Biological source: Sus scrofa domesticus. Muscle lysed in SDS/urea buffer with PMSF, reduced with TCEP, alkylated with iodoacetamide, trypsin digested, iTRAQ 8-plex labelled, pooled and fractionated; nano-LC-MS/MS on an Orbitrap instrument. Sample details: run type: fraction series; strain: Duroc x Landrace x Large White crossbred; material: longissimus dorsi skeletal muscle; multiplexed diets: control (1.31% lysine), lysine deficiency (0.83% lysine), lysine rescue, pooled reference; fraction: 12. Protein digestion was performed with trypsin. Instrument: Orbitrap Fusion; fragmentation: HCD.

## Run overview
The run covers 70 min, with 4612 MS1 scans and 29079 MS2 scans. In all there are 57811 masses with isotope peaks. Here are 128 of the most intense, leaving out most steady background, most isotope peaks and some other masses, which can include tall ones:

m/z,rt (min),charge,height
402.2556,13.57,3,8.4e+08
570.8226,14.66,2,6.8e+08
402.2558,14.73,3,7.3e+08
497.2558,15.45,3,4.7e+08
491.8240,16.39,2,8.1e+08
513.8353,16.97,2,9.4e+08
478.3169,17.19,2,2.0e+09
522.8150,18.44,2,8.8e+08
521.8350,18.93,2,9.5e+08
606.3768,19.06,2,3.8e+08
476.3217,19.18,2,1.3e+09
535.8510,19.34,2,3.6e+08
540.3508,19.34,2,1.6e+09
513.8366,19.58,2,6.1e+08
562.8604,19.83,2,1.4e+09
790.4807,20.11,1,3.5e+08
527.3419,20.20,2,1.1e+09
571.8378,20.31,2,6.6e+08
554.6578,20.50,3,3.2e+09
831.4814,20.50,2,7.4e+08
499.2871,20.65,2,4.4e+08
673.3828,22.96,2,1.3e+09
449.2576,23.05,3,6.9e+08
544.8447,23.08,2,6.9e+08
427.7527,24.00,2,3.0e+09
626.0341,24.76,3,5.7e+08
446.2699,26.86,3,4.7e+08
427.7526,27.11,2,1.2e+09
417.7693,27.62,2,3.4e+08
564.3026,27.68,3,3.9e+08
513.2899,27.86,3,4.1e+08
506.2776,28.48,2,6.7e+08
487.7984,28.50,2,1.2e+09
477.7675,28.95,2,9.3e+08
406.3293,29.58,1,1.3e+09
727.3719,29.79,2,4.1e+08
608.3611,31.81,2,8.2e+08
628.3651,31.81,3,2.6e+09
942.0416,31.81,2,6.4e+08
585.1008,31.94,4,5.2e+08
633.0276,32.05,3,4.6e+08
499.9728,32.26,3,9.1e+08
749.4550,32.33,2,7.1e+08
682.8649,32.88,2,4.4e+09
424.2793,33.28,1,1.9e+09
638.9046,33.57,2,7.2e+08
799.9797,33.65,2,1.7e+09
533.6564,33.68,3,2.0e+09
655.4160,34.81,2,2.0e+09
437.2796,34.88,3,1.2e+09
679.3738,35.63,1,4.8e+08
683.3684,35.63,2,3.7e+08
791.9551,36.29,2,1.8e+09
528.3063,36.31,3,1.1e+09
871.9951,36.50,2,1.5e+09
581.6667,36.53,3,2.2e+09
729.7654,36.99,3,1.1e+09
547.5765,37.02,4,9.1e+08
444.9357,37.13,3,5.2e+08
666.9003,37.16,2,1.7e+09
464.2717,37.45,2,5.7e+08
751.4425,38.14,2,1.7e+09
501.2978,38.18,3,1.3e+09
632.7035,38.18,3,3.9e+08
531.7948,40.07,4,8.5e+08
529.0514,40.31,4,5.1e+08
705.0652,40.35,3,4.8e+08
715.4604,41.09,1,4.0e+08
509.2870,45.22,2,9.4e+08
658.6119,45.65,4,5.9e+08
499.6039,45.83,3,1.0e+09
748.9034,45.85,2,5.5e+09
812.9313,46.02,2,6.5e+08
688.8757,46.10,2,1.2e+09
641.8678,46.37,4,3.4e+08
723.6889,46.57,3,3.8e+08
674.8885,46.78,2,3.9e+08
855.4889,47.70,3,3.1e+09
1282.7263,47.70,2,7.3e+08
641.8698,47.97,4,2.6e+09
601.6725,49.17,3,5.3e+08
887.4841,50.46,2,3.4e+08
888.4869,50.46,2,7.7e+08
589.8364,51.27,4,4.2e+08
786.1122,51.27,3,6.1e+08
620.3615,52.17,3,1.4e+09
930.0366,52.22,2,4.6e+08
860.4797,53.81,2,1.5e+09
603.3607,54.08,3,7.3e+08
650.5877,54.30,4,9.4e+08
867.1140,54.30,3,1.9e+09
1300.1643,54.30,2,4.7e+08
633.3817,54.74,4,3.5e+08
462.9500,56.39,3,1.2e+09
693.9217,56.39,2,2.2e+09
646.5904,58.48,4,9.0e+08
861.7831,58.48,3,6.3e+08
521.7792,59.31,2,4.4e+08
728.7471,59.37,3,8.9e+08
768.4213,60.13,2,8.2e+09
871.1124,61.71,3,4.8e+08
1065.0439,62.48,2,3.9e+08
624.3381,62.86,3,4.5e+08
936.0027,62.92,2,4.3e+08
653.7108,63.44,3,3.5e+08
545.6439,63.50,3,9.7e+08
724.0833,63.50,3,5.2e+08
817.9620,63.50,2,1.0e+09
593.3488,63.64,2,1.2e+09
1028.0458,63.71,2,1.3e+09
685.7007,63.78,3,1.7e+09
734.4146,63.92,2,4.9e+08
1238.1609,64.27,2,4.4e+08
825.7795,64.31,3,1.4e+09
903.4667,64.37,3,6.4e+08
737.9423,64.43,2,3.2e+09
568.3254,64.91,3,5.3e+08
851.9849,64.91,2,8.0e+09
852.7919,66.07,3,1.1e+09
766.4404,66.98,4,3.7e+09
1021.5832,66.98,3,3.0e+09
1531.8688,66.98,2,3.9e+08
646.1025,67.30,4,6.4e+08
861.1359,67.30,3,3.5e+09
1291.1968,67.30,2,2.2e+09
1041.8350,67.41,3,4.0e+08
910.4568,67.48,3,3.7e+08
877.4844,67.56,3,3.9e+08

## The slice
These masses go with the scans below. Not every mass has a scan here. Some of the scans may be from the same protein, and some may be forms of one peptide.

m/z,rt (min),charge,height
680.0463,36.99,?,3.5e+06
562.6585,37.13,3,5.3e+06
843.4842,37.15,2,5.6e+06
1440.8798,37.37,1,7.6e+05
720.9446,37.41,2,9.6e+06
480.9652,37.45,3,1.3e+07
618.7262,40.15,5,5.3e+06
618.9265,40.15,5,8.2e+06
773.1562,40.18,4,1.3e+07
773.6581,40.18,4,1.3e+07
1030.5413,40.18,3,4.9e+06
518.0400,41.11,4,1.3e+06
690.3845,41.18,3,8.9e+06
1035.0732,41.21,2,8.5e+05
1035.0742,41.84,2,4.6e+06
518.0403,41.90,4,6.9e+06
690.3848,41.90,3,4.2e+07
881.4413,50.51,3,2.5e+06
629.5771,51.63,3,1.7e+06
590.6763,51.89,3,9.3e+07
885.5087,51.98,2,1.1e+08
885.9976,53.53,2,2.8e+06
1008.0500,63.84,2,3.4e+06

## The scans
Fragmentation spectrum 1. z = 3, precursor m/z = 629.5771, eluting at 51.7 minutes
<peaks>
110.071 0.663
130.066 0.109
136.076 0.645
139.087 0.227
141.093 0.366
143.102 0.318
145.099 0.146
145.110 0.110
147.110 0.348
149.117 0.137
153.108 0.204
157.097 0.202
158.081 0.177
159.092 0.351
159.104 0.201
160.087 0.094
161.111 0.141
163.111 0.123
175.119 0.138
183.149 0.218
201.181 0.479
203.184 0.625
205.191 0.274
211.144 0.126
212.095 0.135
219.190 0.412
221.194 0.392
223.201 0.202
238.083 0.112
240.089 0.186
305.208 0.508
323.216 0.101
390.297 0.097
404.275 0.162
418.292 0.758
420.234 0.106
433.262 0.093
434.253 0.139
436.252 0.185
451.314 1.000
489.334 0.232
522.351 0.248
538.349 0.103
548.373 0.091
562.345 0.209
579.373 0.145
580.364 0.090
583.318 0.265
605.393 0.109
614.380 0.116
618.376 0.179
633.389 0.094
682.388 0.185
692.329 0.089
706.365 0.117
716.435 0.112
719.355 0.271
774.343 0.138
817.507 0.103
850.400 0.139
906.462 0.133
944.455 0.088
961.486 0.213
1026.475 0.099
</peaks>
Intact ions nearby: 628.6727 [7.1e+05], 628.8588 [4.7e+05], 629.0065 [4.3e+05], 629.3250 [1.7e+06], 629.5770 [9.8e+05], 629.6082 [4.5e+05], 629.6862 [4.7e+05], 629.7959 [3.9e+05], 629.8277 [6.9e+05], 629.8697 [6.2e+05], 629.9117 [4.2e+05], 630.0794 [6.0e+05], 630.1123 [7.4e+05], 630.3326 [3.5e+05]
Labelled peaks: no assignments
Peptide: unassigned

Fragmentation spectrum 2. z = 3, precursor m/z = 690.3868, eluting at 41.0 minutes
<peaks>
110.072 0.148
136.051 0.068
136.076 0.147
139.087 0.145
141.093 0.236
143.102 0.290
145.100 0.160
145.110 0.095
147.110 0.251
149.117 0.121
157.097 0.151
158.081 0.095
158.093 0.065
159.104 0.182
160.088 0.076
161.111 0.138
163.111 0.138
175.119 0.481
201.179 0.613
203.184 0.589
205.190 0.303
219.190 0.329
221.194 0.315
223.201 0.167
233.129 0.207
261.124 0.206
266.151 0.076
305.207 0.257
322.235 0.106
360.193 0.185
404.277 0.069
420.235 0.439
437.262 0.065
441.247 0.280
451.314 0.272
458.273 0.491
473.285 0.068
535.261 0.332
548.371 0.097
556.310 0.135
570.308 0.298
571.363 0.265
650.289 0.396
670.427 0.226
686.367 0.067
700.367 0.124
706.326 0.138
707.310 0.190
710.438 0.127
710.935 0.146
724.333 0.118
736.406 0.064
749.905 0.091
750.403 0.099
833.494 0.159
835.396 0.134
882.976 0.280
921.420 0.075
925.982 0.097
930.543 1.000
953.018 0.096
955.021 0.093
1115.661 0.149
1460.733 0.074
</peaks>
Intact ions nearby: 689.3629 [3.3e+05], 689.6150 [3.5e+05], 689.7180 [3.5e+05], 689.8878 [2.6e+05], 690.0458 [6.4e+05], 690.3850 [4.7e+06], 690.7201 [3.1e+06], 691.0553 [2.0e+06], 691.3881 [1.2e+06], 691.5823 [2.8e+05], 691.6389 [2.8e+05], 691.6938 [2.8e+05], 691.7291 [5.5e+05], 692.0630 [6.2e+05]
Labelled peaks:
mz,ion
175.119,y1
458.273,y4
571.363,y5
670.427,y6
833.494,y7
930.543,y8
710.438,y10 2+
420.235,b1
535.261,b2
650.289,b3
707.310,b4
570.308,b5 2+
700.367,b7 2+
749.905,b8 2+
158.093,y1-NH3
441.247,y4-NH3
360.193,int(PYV)
136.076,Y immonium
710.935,y10 2+ 13C
750.403,b8 2+ 13C
Peptide: (itraq8)-DDN(deam)GK(itraq8)PYVLPSVR
Confidence in the match: confident, 99%
Protein: Aspartate aminotransferase, mitochondrial (GOT2, P00506)

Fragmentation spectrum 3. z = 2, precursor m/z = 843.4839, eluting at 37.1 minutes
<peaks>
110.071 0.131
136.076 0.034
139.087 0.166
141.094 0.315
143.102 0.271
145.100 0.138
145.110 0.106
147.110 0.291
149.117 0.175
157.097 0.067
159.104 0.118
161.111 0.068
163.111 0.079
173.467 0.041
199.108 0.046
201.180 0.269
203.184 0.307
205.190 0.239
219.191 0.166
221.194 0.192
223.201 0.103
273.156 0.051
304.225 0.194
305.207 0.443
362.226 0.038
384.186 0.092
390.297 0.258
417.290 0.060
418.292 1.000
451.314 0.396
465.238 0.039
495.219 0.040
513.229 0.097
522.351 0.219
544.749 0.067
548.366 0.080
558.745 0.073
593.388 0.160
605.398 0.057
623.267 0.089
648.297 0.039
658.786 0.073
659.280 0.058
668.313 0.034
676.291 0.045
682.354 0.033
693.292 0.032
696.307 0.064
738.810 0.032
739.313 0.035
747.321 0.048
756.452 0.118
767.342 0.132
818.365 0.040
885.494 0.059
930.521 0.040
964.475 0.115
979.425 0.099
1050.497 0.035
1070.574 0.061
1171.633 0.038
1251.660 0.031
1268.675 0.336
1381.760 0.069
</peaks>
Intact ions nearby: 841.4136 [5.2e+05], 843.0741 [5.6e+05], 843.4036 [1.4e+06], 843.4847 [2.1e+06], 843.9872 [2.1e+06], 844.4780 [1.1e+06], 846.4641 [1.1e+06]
Labelled peaks:
mz,ion
451.314,y1
522.351,y2
593.388,y3
756.452,y4
885.494,y5
1070.574,y7
1171.633,y8
1268.675,y9
418.292,b1
930.521,b6
1251.660,y9-NH3
390.297,a1
384.186,int(PTGQ)
513.229,int(PTGQE)
676.291,int(PTGQEY)
136.076,Y immonium
Peptide: (itraq8)-IPTGQEYAAK(itraq8)
Confidence in the match: confident, 99%
Protein: Calcium/calmodulin-dependent protein kinase type II subunit delta (CAMK2D, Q95266)

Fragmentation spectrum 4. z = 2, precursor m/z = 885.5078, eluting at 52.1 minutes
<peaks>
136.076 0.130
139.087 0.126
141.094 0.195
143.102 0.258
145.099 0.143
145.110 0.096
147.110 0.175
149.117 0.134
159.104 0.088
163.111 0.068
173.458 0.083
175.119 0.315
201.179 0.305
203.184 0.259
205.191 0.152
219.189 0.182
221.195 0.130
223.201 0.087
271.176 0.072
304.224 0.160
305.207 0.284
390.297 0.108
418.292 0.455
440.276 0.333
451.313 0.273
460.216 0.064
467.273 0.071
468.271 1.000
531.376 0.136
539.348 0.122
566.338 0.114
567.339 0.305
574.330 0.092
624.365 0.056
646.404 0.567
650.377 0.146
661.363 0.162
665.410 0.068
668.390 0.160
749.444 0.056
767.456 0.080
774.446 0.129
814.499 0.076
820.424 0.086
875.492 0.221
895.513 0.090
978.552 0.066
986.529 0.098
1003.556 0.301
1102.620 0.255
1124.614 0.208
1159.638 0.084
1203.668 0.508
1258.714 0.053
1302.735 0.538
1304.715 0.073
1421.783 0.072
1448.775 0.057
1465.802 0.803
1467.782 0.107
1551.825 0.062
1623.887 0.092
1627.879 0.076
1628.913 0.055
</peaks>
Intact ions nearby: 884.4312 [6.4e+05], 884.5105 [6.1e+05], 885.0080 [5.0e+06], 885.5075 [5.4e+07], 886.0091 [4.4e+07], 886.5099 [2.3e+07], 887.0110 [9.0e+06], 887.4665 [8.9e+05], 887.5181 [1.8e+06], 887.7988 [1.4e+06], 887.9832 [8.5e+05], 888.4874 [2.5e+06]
Labelled peaks:
mz,ion
175.119,y1
574.330,y6
661.363,y7
774.446,y8
875.492,y9
1003.556,y10
1102.620,y11
1203.668,y12
1302.735,y13
468.271,b1
567.339,b2
668.390,b3
767.456,b4
895.513,b5
271.176,y2-NH3
986.529,y10-NH3
650.377,b3-H2O
749.444,b4-H2O
978.552,b6-H2O
440.276,a1
539.348,a2
136.076,Y immonium
Peptide: (itraq8)-YVTVQTISGTGALR
Confidence in the match: confident, 99%
Protein: Aspartate aminotransferase, mitochondrial (GOT2, P00506)

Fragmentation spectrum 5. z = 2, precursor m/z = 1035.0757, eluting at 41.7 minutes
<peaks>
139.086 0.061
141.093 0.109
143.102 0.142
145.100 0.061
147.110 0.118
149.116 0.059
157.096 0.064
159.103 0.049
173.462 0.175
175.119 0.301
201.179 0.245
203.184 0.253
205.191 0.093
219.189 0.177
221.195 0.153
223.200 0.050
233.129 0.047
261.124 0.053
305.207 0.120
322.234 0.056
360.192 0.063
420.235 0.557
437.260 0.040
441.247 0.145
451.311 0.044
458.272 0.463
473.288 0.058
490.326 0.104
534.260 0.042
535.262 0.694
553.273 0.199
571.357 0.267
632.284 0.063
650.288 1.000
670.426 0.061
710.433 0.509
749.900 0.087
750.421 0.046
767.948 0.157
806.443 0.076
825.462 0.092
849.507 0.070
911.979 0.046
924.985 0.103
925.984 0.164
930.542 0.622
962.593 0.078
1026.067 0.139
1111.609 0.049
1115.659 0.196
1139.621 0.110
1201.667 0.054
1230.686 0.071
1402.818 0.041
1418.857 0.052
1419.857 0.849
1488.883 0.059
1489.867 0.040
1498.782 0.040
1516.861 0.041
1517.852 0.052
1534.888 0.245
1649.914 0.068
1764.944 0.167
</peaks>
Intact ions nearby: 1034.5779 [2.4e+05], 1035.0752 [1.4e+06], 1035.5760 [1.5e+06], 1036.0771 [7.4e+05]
Same neutral mass as scan 2, at another charge. Shared peaks include scan 2's b3, b8 2+, y1, y4, y5, y6, y8 and y10 2+.
Labelled peaks:
mz,ion
175.119,y1
458.272,y4
571.357,y5
670.426,y6
930.542,y8
1419.857,y10
710.433,y10 2+
1534.888,y11
767.948,y11 2+
1649.914,y12
825.462,y12 2+
420.235,b1
535.262,b2
650.288,b3
1139.621,b5
1498.782,b8
749.900,b8 2+
806.443,b9 2+
441.247,y4-NH3
1402.818,y10-NH3
1516.861,y11-H2O
1517.852,y11-NH3
632.284,b3-H2O
1026.067,prec-H2O 2+
233.129,int(PY-CO)
261.124,int(PY)
360.192,int(PYV)
490.326,int(GK(itraq8))
Peptide: (itraq8)-DDN(deam)GK(itraq8)PYVLPSVR
Confidence in the match: confident, 99%
Protein: Aspartate aminotransferase, mitochondrial (GOT2, P00506)

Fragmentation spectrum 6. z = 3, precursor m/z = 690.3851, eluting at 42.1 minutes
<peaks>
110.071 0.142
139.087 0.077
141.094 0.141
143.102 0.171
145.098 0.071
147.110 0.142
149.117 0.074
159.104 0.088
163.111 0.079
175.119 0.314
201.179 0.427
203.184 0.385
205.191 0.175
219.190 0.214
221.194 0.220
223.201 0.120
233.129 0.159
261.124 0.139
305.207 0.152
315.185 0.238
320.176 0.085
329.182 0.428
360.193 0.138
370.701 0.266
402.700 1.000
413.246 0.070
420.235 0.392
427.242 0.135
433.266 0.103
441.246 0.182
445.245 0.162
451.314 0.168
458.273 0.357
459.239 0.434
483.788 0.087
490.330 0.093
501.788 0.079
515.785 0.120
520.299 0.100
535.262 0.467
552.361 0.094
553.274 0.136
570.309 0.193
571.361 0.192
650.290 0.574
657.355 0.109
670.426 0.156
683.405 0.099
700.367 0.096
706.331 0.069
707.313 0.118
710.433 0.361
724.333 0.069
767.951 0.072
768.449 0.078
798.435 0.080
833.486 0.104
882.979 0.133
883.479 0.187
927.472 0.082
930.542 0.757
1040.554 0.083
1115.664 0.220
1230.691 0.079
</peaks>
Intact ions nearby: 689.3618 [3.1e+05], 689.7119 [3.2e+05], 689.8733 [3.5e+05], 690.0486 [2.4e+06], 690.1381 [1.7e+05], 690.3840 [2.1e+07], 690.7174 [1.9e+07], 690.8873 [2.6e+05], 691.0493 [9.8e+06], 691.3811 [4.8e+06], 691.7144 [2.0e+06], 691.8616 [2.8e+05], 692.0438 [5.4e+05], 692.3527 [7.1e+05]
Same neutral mass as scan 5, at another charge and at about the same time. Shared peaks include scan 5's b3, y1, y4, y5, y6, y8, y10 2+ and y11 2+.
Labelled peaks:
mz,ion
175.119,y1
458.273,y4
571.361,y5
670.426,y6
833.486,y7
930.542,y8
710.433,y10 2+
767.951,y11 2+
420.235,b1
535.262,b2
650.290,b3
707.313,b4
570.309,b5 2+
700.367,b7 2+
441.246,y4-NH3
360.193,int(PYV)
657.355,int(PYVLPS)
768.449,y11 2+ 13C
Peptide: (itraq8)-DDN(deam)GK(itraq8)PYVLPSVR
Confidence in the match: confident, 99%
Protein: Aspartate aminotransferase, mitochondrial (GOT2, P00506)

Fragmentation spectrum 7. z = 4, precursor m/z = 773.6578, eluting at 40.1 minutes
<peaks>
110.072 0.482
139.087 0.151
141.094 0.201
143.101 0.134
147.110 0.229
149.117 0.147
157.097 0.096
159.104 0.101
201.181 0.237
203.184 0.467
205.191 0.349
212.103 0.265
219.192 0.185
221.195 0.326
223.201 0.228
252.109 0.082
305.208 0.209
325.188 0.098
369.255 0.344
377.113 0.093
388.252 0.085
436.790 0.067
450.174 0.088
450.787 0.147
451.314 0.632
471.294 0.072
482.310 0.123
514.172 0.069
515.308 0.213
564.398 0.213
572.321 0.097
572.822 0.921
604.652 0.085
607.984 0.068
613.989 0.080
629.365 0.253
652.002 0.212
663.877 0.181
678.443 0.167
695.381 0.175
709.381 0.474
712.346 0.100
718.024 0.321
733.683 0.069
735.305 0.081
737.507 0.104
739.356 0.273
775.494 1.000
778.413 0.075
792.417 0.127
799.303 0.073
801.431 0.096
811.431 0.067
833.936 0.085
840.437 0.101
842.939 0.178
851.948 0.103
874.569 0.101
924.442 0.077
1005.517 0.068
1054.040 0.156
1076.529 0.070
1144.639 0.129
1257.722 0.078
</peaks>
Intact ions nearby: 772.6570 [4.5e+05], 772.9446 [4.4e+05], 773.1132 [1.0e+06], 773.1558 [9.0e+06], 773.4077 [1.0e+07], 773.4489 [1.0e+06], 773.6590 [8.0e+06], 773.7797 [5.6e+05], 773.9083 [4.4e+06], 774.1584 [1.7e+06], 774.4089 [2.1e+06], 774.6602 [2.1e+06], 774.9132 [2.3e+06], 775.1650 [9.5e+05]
Labelled peaks:
mz,ion
451.314,y1
564.398,y2
678.443,y3
775.494,y4
388.252,y4 2+
874.569,y5
737.507,b1
369.255,b1 2+
450.787,b2 2+
515.308,b3 2+
1144.639,b4
572.822,b4 2+
1257.722,b5
629.365,b5 2+
709.381,b6 2+
801.431,b8 2+
851.948,b9 2+
613.989,b10 3+
652.002,b11 3+
739.356,b13 3+
792.417,b8-H2O 2+
842.939,b9-H2O 2+
212.103,int(PN)
252.109,int(HN)
377.113,int(NM(ox)D)
514.172,int(HNM(ox)D)
110.072,H immonium
Peptide: (itraq8)-K(itraq8)YEDIC(cam)PSTHNM(ox)DVPNIK(itraq8) as its M+2 isotope
Confidence in the match: fairly confident, 85%
Competing matches: (itraq8)-K(itraq8)YEDIC(cam)PSTHN(deam)M(ox)DVPNIK(itraq8) as its M+1 isotope [doubtful, 5%]
Either deamidation, or the instrument picked a heavier isotope.
Protein: Eukaryotic translation initiation factor 5A (EIF5A, A0A4X1UY91)

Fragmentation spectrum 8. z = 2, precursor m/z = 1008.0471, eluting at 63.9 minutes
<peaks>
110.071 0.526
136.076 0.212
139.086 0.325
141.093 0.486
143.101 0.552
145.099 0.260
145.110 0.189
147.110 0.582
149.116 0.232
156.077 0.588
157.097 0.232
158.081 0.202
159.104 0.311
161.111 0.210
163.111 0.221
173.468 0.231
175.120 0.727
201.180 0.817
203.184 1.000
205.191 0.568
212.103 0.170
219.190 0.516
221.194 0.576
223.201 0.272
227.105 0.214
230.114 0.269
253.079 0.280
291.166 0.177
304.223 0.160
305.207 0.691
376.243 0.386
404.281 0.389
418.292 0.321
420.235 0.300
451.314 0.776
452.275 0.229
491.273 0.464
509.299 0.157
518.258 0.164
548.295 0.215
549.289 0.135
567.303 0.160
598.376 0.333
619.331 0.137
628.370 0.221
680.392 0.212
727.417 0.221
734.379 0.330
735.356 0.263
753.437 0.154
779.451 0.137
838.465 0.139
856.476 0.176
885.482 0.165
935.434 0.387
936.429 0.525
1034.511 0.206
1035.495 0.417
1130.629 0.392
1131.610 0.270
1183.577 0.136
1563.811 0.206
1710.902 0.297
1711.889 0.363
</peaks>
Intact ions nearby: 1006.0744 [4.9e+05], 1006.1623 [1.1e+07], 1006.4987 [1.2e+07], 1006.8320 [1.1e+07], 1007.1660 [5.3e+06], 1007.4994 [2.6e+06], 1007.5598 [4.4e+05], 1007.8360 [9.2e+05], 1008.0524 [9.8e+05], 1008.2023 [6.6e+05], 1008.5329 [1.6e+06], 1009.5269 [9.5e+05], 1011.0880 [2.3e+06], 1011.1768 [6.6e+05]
Labelled peaks:
mz,ion
175.120,y1
1130.629,y10
1563.811,y15
452.275,b1
509.299,b2
727.417,b4
885.482,b6
628.370,a3
136.076,Y immonium
Peptide: (itraq8)-FGFAGTPGYLSPEVLR
Confidence in the match: leaning, 65%
Competing matches: something unlisted [doubtful, 35%]
Protein: Calcium/calmodulin-dependent protein kinase type II subunit delta (CAMK2D, Q95266), if the peptide is right

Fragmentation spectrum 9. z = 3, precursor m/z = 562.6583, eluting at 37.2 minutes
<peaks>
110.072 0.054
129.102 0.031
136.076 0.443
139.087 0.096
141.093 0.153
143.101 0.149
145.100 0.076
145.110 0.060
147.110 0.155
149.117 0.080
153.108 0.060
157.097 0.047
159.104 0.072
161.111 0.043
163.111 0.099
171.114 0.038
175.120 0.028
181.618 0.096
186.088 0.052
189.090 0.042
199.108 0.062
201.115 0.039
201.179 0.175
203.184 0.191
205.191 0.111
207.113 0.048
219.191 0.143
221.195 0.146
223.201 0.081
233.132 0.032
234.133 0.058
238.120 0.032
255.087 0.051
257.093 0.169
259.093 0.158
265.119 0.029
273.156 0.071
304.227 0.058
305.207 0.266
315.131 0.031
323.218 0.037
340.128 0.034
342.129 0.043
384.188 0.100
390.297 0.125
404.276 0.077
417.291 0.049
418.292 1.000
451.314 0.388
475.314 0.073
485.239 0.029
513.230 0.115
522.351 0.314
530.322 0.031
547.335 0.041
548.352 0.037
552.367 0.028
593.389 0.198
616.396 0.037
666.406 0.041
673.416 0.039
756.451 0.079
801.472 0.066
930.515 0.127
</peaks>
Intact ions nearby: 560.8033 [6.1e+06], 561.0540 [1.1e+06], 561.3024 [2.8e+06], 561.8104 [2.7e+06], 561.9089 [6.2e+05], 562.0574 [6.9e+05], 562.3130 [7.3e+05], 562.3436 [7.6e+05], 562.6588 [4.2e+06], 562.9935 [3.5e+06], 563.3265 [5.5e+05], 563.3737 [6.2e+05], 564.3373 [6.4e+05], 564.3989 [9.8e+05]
Same neutral mass as scan 3, at another charge and at about the same time. The peaks in common include that scan's b1, b6, y1, y2, y3 and y4.
Labelled peaks:
mz,ion
451.314,y1
522.351,y2
593.389,y3
756.451,y4
418.292,b1
616.396,b3
673.416,b4
801.472,b5
930.515,b6
390.297,a1
171.114,int(PT-CO)
186.088,int(GQ)
199.108,int(PT)
384.188,int(PTGQ)
513.230,int(PTGQE)
136.076,Y immonium
Peptide: (itraq8)-IPTGQEYAAK(itraq8)
Confidence in the match: confident, 99%
Protein: Calcium/calmodulin-dependent protein kinase type II subunit delta (CAMK2D, Q95266)

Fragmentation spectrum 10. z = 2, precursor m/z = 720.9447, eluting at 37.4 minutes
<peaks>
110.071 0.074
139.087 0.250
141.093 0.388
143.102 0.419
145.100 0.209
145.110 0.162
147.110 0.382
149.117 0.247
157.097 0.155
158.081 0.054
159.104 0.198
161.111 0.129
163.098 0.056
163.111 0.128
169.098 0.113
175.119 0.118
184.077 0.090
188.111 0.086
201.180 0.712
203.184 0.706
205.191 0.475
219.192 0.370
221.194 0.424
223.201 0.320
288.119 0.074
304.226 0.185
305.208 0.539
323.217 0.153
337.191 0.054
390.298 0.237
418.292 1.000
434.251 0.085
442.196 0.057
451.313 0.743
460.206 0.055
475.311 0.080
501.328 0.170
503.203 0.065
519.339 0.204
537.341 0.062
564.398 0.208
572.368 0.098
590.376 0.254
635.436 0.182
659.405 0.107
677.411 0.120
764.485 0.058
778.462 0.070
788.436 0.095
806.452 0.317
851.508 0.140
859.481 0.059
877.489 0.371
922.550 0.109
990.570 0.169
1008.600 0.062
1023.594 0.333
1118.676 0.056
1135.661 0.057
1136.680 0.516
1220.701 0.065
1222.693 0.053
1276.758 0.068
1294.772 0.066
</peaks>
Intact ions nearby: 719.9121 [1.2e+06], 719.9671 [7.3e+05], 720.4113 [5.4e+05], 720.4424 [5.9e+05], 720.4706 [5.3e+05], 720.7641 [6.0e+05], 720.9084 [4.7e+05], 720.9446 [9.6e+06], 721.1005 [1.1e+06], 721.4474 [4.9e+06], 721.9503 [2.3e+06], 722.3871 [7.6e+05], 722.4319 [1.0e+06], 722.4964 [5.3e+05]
Labelled peaks:
mz,ion
451.313,y1
564.398,y2
635.436,y3
764.485,y4
851.508,y5
922.550,y6
1023.594,y7
418.292,b1
519.339,b2
590.376,b3
677.411,b4
806.452,b5
877.489,b6
990.570,b7
501.328,b2-H2O
572.368,b3-H2O
659.405,b4-H2O
788.436,b5-H2O
859.481,b6-H2O
390.298,a1
288.119,int(ASE)
Peptide: (itraq8)-ITASEALK(itraq8)
Confidence in the match: confident, 99%
Protein: Calcium/calmodulin-dependent protein kinase type II subunit delta (CAMK2D, Q95266)

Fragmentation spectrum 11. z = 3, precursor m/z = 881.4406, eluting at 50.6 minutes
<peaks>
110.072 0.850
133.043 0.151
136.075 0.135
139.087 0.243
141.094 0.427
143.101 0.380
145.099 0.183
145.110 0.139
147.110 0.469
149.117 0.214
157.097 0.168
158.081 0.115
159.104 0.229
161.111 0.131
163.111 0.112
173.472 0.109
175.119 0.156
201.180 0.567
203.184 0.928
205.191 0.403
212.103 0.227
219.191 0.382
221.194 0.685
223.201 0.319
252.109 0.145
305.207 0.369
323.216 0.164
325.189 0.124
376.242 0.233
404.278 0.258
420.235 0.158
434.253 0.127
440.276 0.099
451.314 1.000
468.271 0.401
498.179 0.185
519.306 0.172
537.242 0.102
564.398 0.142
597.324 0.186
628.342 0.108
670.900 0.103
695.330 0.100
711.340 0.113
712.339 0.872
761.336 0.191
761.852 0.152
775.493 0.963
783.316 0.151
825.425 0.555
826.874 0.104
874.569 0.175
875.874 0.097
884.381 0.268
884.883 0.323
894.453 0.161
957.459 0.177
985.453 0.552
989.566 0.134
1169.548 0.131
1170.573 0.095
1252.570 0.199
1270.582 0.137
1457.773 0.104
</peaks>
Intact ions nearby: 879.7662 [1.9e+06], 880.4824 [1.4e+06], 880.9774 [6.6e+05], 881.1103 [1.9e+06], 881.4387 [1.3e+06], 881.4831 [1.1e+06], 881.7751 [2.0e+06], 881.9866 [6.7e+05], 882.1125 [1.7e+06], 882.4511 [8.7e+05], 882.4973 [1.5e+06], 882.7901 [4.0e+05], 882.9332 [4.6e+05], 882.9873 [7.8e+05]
Labelled peaks:
mz,ion
451.314,y1
564.398,y2
775.493,y4
874.569,y5
468.271,b1
597.324,b2
712.339,b3
825.425,b4
985.453,b5
1169.548,b7
1270.582,b8
761.336,b10 2+
826.874,b11 2+
884.381,b12 2+
1252.570,b8-H2O
695.330,b9-H2O 2+
875.874,b12-NH3 2+
440.276,a1
957.459,a5
212.103,int(PN)
252.109,int(HN)
537.242,int(PSTHN)
110.072,H immonium
133.043,C(cam) immonium
136.075,Y immonium
884.883,b12 2+ 13C
Peptide: (itraq8)-YEDIC(cam)PSTHNMDVPNIK(itraq8) as its M+1 isotope
Confidence in the match: confident, 98%
Protein: Eukaryotic translation initiation factor 5A (EIF5A, A0A4X1UY91)

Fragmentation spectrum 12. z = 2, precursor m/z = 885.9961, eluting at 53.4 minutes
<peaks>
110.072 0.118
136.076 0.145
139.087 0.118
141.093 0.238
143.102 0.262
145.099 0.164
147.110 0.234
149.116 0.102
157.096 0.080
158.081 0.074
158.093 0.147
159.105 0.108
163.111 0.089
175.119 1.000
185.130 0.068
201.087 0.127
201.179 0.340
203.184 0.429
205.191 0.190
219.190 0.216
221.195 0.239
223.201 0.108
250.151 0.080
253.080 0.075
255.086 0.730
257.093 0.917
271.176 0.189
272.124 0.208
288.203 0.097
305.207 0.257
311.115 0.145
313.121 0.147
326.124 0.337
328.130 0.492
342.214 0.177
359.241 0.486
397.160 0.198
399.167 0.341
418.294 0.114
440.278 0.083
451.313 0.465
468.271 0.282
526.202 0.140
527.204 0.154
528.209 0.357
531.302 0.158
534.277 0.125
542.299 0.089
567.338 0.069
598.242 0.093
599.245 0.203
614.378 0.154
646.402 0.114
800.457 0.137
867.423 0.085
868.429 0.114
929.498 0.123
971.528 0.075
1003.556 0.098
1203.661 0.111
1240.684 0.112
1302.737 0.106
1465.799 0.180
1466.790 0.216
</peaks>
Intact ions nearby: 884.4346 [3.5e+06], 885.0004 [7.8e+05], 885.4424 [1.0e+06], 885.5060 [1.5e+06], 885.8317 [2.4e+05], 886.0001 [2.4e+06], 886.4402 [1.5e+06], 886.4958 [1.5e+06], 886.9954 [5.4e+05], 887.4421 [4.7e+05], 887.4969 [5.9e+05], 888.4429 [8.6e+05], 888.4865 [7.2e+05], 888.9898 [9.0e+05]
Labelled peaks:
mz,ion
451.313,y1
614.378,y2
800.457,y3
929.498,y4
1240.684,y7
531.302,b2
971.528,b6
136.076,Y immonium
Peptide: (itraq8)-PEPTIEWYK(itraq8)
Confidence in the match: leaning, 75%
Competing matches: something unlisted [doubtful, 25%]
Protein: Titin (A0A480SN35), if the peptide is right

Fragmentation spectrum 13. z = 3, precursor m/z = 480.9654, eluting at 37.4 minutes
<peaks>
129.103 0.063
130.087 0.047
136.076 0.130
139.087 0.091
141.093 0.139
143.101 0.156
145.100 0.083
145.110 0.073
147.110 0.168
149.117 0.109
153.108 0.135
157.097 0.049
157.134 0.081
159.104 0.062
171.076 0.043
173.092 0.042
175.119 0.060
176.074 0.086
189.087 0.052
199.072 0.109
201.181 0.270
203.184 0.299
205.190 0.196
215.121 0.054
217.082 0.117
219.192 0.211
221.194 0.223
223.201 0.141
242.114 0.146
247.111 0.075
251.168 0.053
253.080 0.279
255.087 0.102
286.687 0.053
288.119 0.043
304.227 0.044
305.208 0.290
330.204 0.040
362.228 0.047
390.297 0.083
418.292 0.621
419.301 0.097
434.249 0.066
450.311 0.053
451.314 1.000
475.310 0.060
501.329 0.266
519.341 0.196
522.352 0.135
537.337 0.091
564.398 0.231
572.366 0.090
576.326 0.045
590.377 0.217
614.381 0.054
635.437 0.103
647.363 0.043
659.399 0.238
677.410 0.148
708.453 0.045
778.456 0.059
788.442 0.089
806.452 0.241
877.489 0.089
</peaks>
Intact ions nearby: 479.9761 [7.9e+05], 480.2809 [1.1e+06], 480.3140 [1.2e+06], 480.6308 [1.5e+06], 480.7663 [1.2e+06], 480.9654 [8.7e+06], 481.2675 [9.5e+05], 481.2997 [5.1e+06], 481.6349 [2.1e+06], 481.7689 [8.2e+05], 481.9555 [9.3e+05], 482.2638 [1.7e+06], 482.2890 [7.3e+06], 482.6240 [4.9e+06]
The same neutral mass as scan 10, at another charge and at about the same time. The peaks in common include that scan's b2, b3, b4, b5, b6, y1, y2 and y3.
Labelled peaks:
mz,ion
451.314,y1
564.398,y2
635.437,y3
418.292,b1
519.341,b2
590.377,b3
677.410,b4
806.452,b5
877.489,b6
501.329,b2-H2O
572.366,b3-H2O
659.399,b4-H2O
788.442,b5-H2O
390.297,a1
778.456,a5
173.092,int(TA)
189.087,int(SE-CO)
199.072,int(SE-H2O)
217.082,int(SE)
288.119,int(ASE)
Peptide: (itraq8)-ITASEALK(itraq8)
Confidence in the match: confident, 99%
Protein: Calcium/calmodulin-dependent protein kinase type II subunit delta (CAMK2D, Q95266)

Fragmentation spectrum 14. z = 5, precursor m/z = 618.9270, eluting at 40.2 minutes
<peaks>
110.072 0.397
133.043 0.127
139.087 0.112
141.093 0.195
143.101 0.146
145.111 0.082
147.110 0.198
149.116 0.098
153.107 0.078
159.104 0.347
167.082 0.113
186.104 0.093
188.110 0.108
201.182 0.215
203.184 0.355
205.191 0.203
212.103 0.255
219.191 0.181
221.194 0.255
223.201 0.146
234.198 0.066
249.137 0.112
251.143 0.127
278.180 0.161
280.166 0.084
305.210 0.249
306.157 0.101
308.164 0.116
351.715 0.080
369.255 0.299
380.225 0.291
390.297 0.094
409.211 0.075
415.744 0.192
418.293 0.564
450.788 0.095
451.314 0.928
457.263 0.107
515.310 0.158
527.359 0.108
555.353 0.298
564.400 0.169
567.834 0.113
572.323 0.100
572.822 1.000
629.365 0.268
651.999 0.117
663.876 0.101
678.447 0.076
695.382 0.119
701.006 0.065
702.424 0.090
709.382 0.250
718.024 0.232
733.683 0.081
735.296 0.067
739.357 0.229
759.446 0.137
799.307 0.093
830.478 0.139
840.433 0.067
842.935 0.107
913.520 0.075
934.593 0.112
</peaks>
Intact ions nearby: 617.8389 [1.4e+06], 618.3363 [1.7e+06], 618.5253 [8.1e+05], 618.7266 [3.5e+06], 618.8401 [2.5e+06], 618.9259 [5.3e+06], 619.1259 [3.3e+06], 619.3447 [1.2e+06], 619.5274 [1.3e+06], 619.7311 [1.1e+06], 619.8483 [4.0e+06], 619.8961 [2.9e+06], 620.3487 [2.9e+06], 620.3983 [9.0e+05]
Labelled peaks:
mz,ion
451.314,y1
564.400,y2
678.447,y3
369.255,b1 2+
450.788,b2 2+
515.310,b3 2+
572.822,b4 2+
629.365,b5 2+
709.382,b6 2+
651.999,b11 3+
701.006,b12 3+
739.357,b13 3+
842.935,b9-H2O 2+
110.072,H immonium
133.043,C(cam) immonium
305.210,intact tag
Peptide: (itraq8)-K(itraq8)YEDIC(cam)PSTHNM(ox)DVPNIK(itraq8) as its M+1 isotope
Confidence in the match: tentative, 55%
Competing matches: (itraq8)-K(itraq8)YEDIC(cam)PSTHNMDVP(ox)NIK(itraq8) as its M+1 isotope [doubtful, 15%]; (itraq8)-K(itraq8)YEDIC(cam)P(ox)STHNMDVPNIK(itraq8) as its M+1 isotope [doubtful, 15%]
The site of the modification is ambiguous.
Protein: Eukaryotic translation initiation factor 5A (EIF5A, A0A4X1UY91)

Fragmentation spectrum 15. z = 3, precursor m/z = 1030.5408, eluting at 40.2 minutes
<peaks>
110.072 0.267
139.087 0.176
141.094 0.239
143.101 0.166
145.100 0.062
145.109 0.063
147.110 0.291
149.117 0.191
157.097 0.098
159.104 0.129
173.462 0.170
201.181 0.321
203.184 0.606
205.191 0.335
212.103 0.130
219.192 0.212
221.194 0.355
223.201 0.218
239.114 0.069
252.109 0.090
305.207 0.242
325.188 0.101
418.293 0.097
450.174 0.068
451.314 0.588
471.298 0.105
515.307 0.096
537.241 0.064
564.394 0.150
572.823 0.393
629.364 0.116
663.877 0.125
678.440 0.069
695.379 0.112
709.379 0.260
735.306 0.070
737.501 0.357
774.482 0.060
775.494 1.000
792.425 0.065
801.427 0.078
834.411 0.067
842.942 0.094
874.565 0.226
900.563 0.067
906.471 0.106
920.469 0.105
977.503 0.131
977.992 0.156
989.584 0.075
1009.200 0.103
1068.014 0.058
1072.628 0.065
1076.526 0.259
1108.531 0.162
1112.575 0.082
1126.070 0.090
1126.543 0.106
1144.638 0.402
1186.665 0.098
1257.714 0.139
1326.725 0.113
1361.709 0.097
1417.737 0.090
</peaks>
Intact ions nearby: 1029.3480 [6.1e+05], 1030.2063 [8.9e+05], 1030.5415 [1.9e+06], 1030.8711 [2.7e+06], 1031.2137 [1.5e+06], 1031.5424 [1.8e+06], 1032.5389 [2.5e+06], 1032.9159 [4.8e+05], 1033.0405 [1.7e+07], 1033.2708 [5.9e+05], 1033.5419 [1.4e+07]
Labelled peaks:
mz,ion
451.314,y1
564.394,y2
678.440,y3
775.494,y4
874.565,y5
989.584,y6
737.501,b1
900.563,b2
515.307,b3 2+
1144.638,b4
572.823,b4 2+
1257.714,b5
629.364,b5 2+
1417.737,b6
709.379,b6 2+
801.427,b8 2+
920.469,b10 2+
977.503,b11 2+
1108.531,b13 2+
1072.628,y7-CH4SO
1186.665,y8-CH4SO
792.425,b8-H2O 2+
842.942,b9-H2O 2+
1009.200,prec-CH4SO 3+
212.103,int(PN)
239.114,int(TH)
252.109,int(HN)
537.241,int(PSTHN)
110.072,H immonium
Peptide: (itraq8)-K(itraq8)YEDIC(cam)PSTHNM(ox)DVPNIK(itraq8)
Confidence in the match: confident, 99%
Protein: Eukaryotic translation initiation factor 5A (EIF5A, A0A4X1UY91)

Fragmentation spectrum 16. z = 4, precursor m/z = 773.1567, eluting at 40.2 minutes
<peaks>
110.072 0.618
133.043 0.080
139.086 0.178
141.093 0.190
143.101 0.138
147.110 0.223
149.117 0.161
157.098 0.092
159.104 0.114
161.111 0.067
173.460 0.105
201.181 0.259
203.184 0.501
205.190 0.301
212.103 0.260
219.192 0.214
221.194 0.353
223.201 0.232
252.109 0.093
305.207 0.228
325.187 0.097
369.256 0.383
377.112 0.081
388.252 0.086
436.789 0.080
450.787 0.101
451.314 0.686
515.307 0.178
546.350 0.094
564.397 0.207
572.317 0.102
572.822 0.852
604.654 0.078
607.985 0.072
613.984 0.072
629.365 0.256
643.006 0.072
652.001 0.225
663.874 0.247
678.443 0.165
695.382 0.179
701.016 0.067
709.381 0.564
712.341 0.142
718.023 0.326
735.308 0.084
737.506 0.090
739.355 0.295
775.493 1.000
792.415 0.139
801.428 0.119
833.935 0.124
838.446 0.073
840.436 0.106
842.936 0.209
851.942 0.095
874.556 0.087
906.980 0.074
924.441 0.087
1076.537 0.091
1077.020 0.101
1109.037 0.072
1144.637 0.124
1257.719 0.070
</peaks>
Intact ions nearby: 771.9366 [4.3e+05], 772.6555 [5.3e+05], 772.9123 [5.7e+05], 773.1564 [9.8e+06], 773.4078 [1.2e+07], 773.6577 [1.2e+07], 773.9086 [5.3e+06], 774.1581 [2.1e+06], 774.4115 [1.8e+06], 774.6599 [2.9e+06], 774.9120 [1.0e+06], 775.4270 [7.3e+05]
The same neutral mass as scan 15, at another charge and at about the same time. The peaks in common include that scan's b5 2+, b6 2+, b8 2+, y1, y2, y3, y4 and y5.
Labelled peaks:
mz,ion
451.314,y1
564.397,y2
678.443,y3
775.493,y4
388.252,y4 2+
874.556,y5
737.506,b1
369.256,b1 2+
450.787,b2 2+
515.307,b3 2+
1144.637,b4
572.822,b4 2+
1257.719,b5
629.365,b5 2+
709.381,b6 2+
801.428,b8 2+
851.942,b9 2+
613.984,b10 3+
652.001,b11 3+
701.016,b12 3+
739.355,b13 3+
792.415,b8-H2O 2+
842.936,b9-H2O 2+
212.103,int(PN)
252.109,int(HN)
325.187,int(PNI)
377.112,int(NM(ox)D)
110.072,H immonium
133.043,C(cam) immonium
Peptide: (itraq8)-K(itraq8)YEDIC(cam)PSTHNM(ox)DVPNIK(itraq8)
Confidence in the match: confident, 99%
Protein: Eukaryotic translation initiation factor 5A (EIF5A, A0A4X1UY91)

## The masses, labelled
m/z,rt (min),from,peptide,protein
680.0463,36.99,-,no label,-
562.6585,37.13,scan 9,(itraq8)-IPTGQEYAAK(itraq8),CAMK2D
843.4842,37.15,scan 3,(itraq8)-IPTGQEYAAK(itraq8),CAMK2D
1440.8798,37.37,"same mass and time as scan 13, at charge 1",(itraq8)-ITASEALK(itraq8),CAMK2D
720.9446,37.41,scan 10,(itraq8)-ITASEALK(itraq8),CAMK2D
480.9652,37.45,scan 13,(itraq8)-ITASEALK(itraq8),CAMK2D
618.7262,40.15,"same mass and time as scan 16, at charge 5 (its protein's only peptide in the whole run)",(itraq8)-K(itraq8)YEDIC(cam)PSTHNM(ox)DVPNIK(itraq8),EIF5A (rests on one peptide)
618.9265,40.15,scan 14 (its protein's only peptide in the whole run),(itraq8)-K(itraq8)YEDIC(cam)PSTHNM(ox)DVPNIK(itraq8) as its M+1 isotope (site uncertain),EIF5A (rests on one peptide)
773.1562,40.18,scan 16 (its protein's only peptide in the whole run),(itraq8)-K(itraq8)YEDIC(cam)PSTHNM(ox)DVPNIK(itraq8),EIF5A (rests on one peptide)
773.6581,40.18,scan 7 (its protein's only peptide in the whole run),(itraq8)-K(itraq8)YEDIC(cam)PSTHNM(ox)DVPNIK(itraq8) as its M+2 isotope,EIF5A (rests on one peptide)
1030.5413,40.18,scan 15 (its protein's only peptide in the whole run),(itraq8)-K(itraq8)YEDIC(cam)PSTHNM(ox)DVPNIK(itraq8),EIF5A (rests on one peptide)
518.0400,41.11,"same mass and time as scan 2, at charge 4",(itraq8)-DDN(deam)GK(itraq8)PYVLPSVR,GOT2
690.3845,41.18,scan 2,(itraq8)-DDN(deam)GK(itraq8)PYVLPSVR,GOT2
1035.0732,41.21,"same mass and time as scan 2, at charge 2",(itraq8)-DDN(deam)GK(itraq8)PYVLPSVR,GOT2
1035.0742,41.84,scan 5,(itraq8)-DDN(deam)GK(itraq8)PYVLPSVR,GOT2
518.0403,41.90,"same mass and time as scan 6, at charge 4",(itraq8)-DDN(deam)GK(itraq8)PYVLPSVR,GOT2
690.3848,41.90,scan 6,(itraq8)-DDN(deam)GK(itraq8)PYVLPSVR,GOT2
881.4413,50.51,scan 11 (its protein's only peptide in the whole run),(itraq8)-YEDIC(cam)PSTHNMDVPNIK(itraq8) as its M+1 isotope,EIF5A (rests on one peptide)
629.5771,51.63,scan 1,no label,-
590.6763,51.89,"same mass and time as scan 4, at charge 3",(itraq8)-YVTVQTISGTGALR,GOT2
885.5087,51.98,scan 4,(itraq8)-YVTVQTISGTGALR,GOT2
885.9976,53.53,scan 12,(itraq8)-PEPTIEWYK(itraq8) (uncertain),"Titin (A0A480SN35), if the peptide is right"
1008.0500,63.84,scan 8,(itraq8)-FGFAGTPGYLSPEVLR (uncertain),"CAMK2D, if the peptide is right"

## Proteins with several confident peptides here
- Scans 2, 4, 5 and 6: 2 peptides of Aspartate aminotransferase, mitochondrial (GOT2, P00506). These scans cover residues 69-81 and 126-139 of its 430 residues.
- Scans 3, 9, 10 and 13: 2 peptides of Calcium/calmodulin-dependent protein kinase type II subunit delta (CAMK2D, Q95266). These scans cover residues 34-43 and 261-268 of its 499 residues. Scan 8 may belong here too.
- Scans 7, 11, 14, 15 and 16: 2 peptides of Eukaryotic translation initiation factor 5A (EIF5A, A0A4X1UY91). These scans cover residues 68-85 of its 311 residues.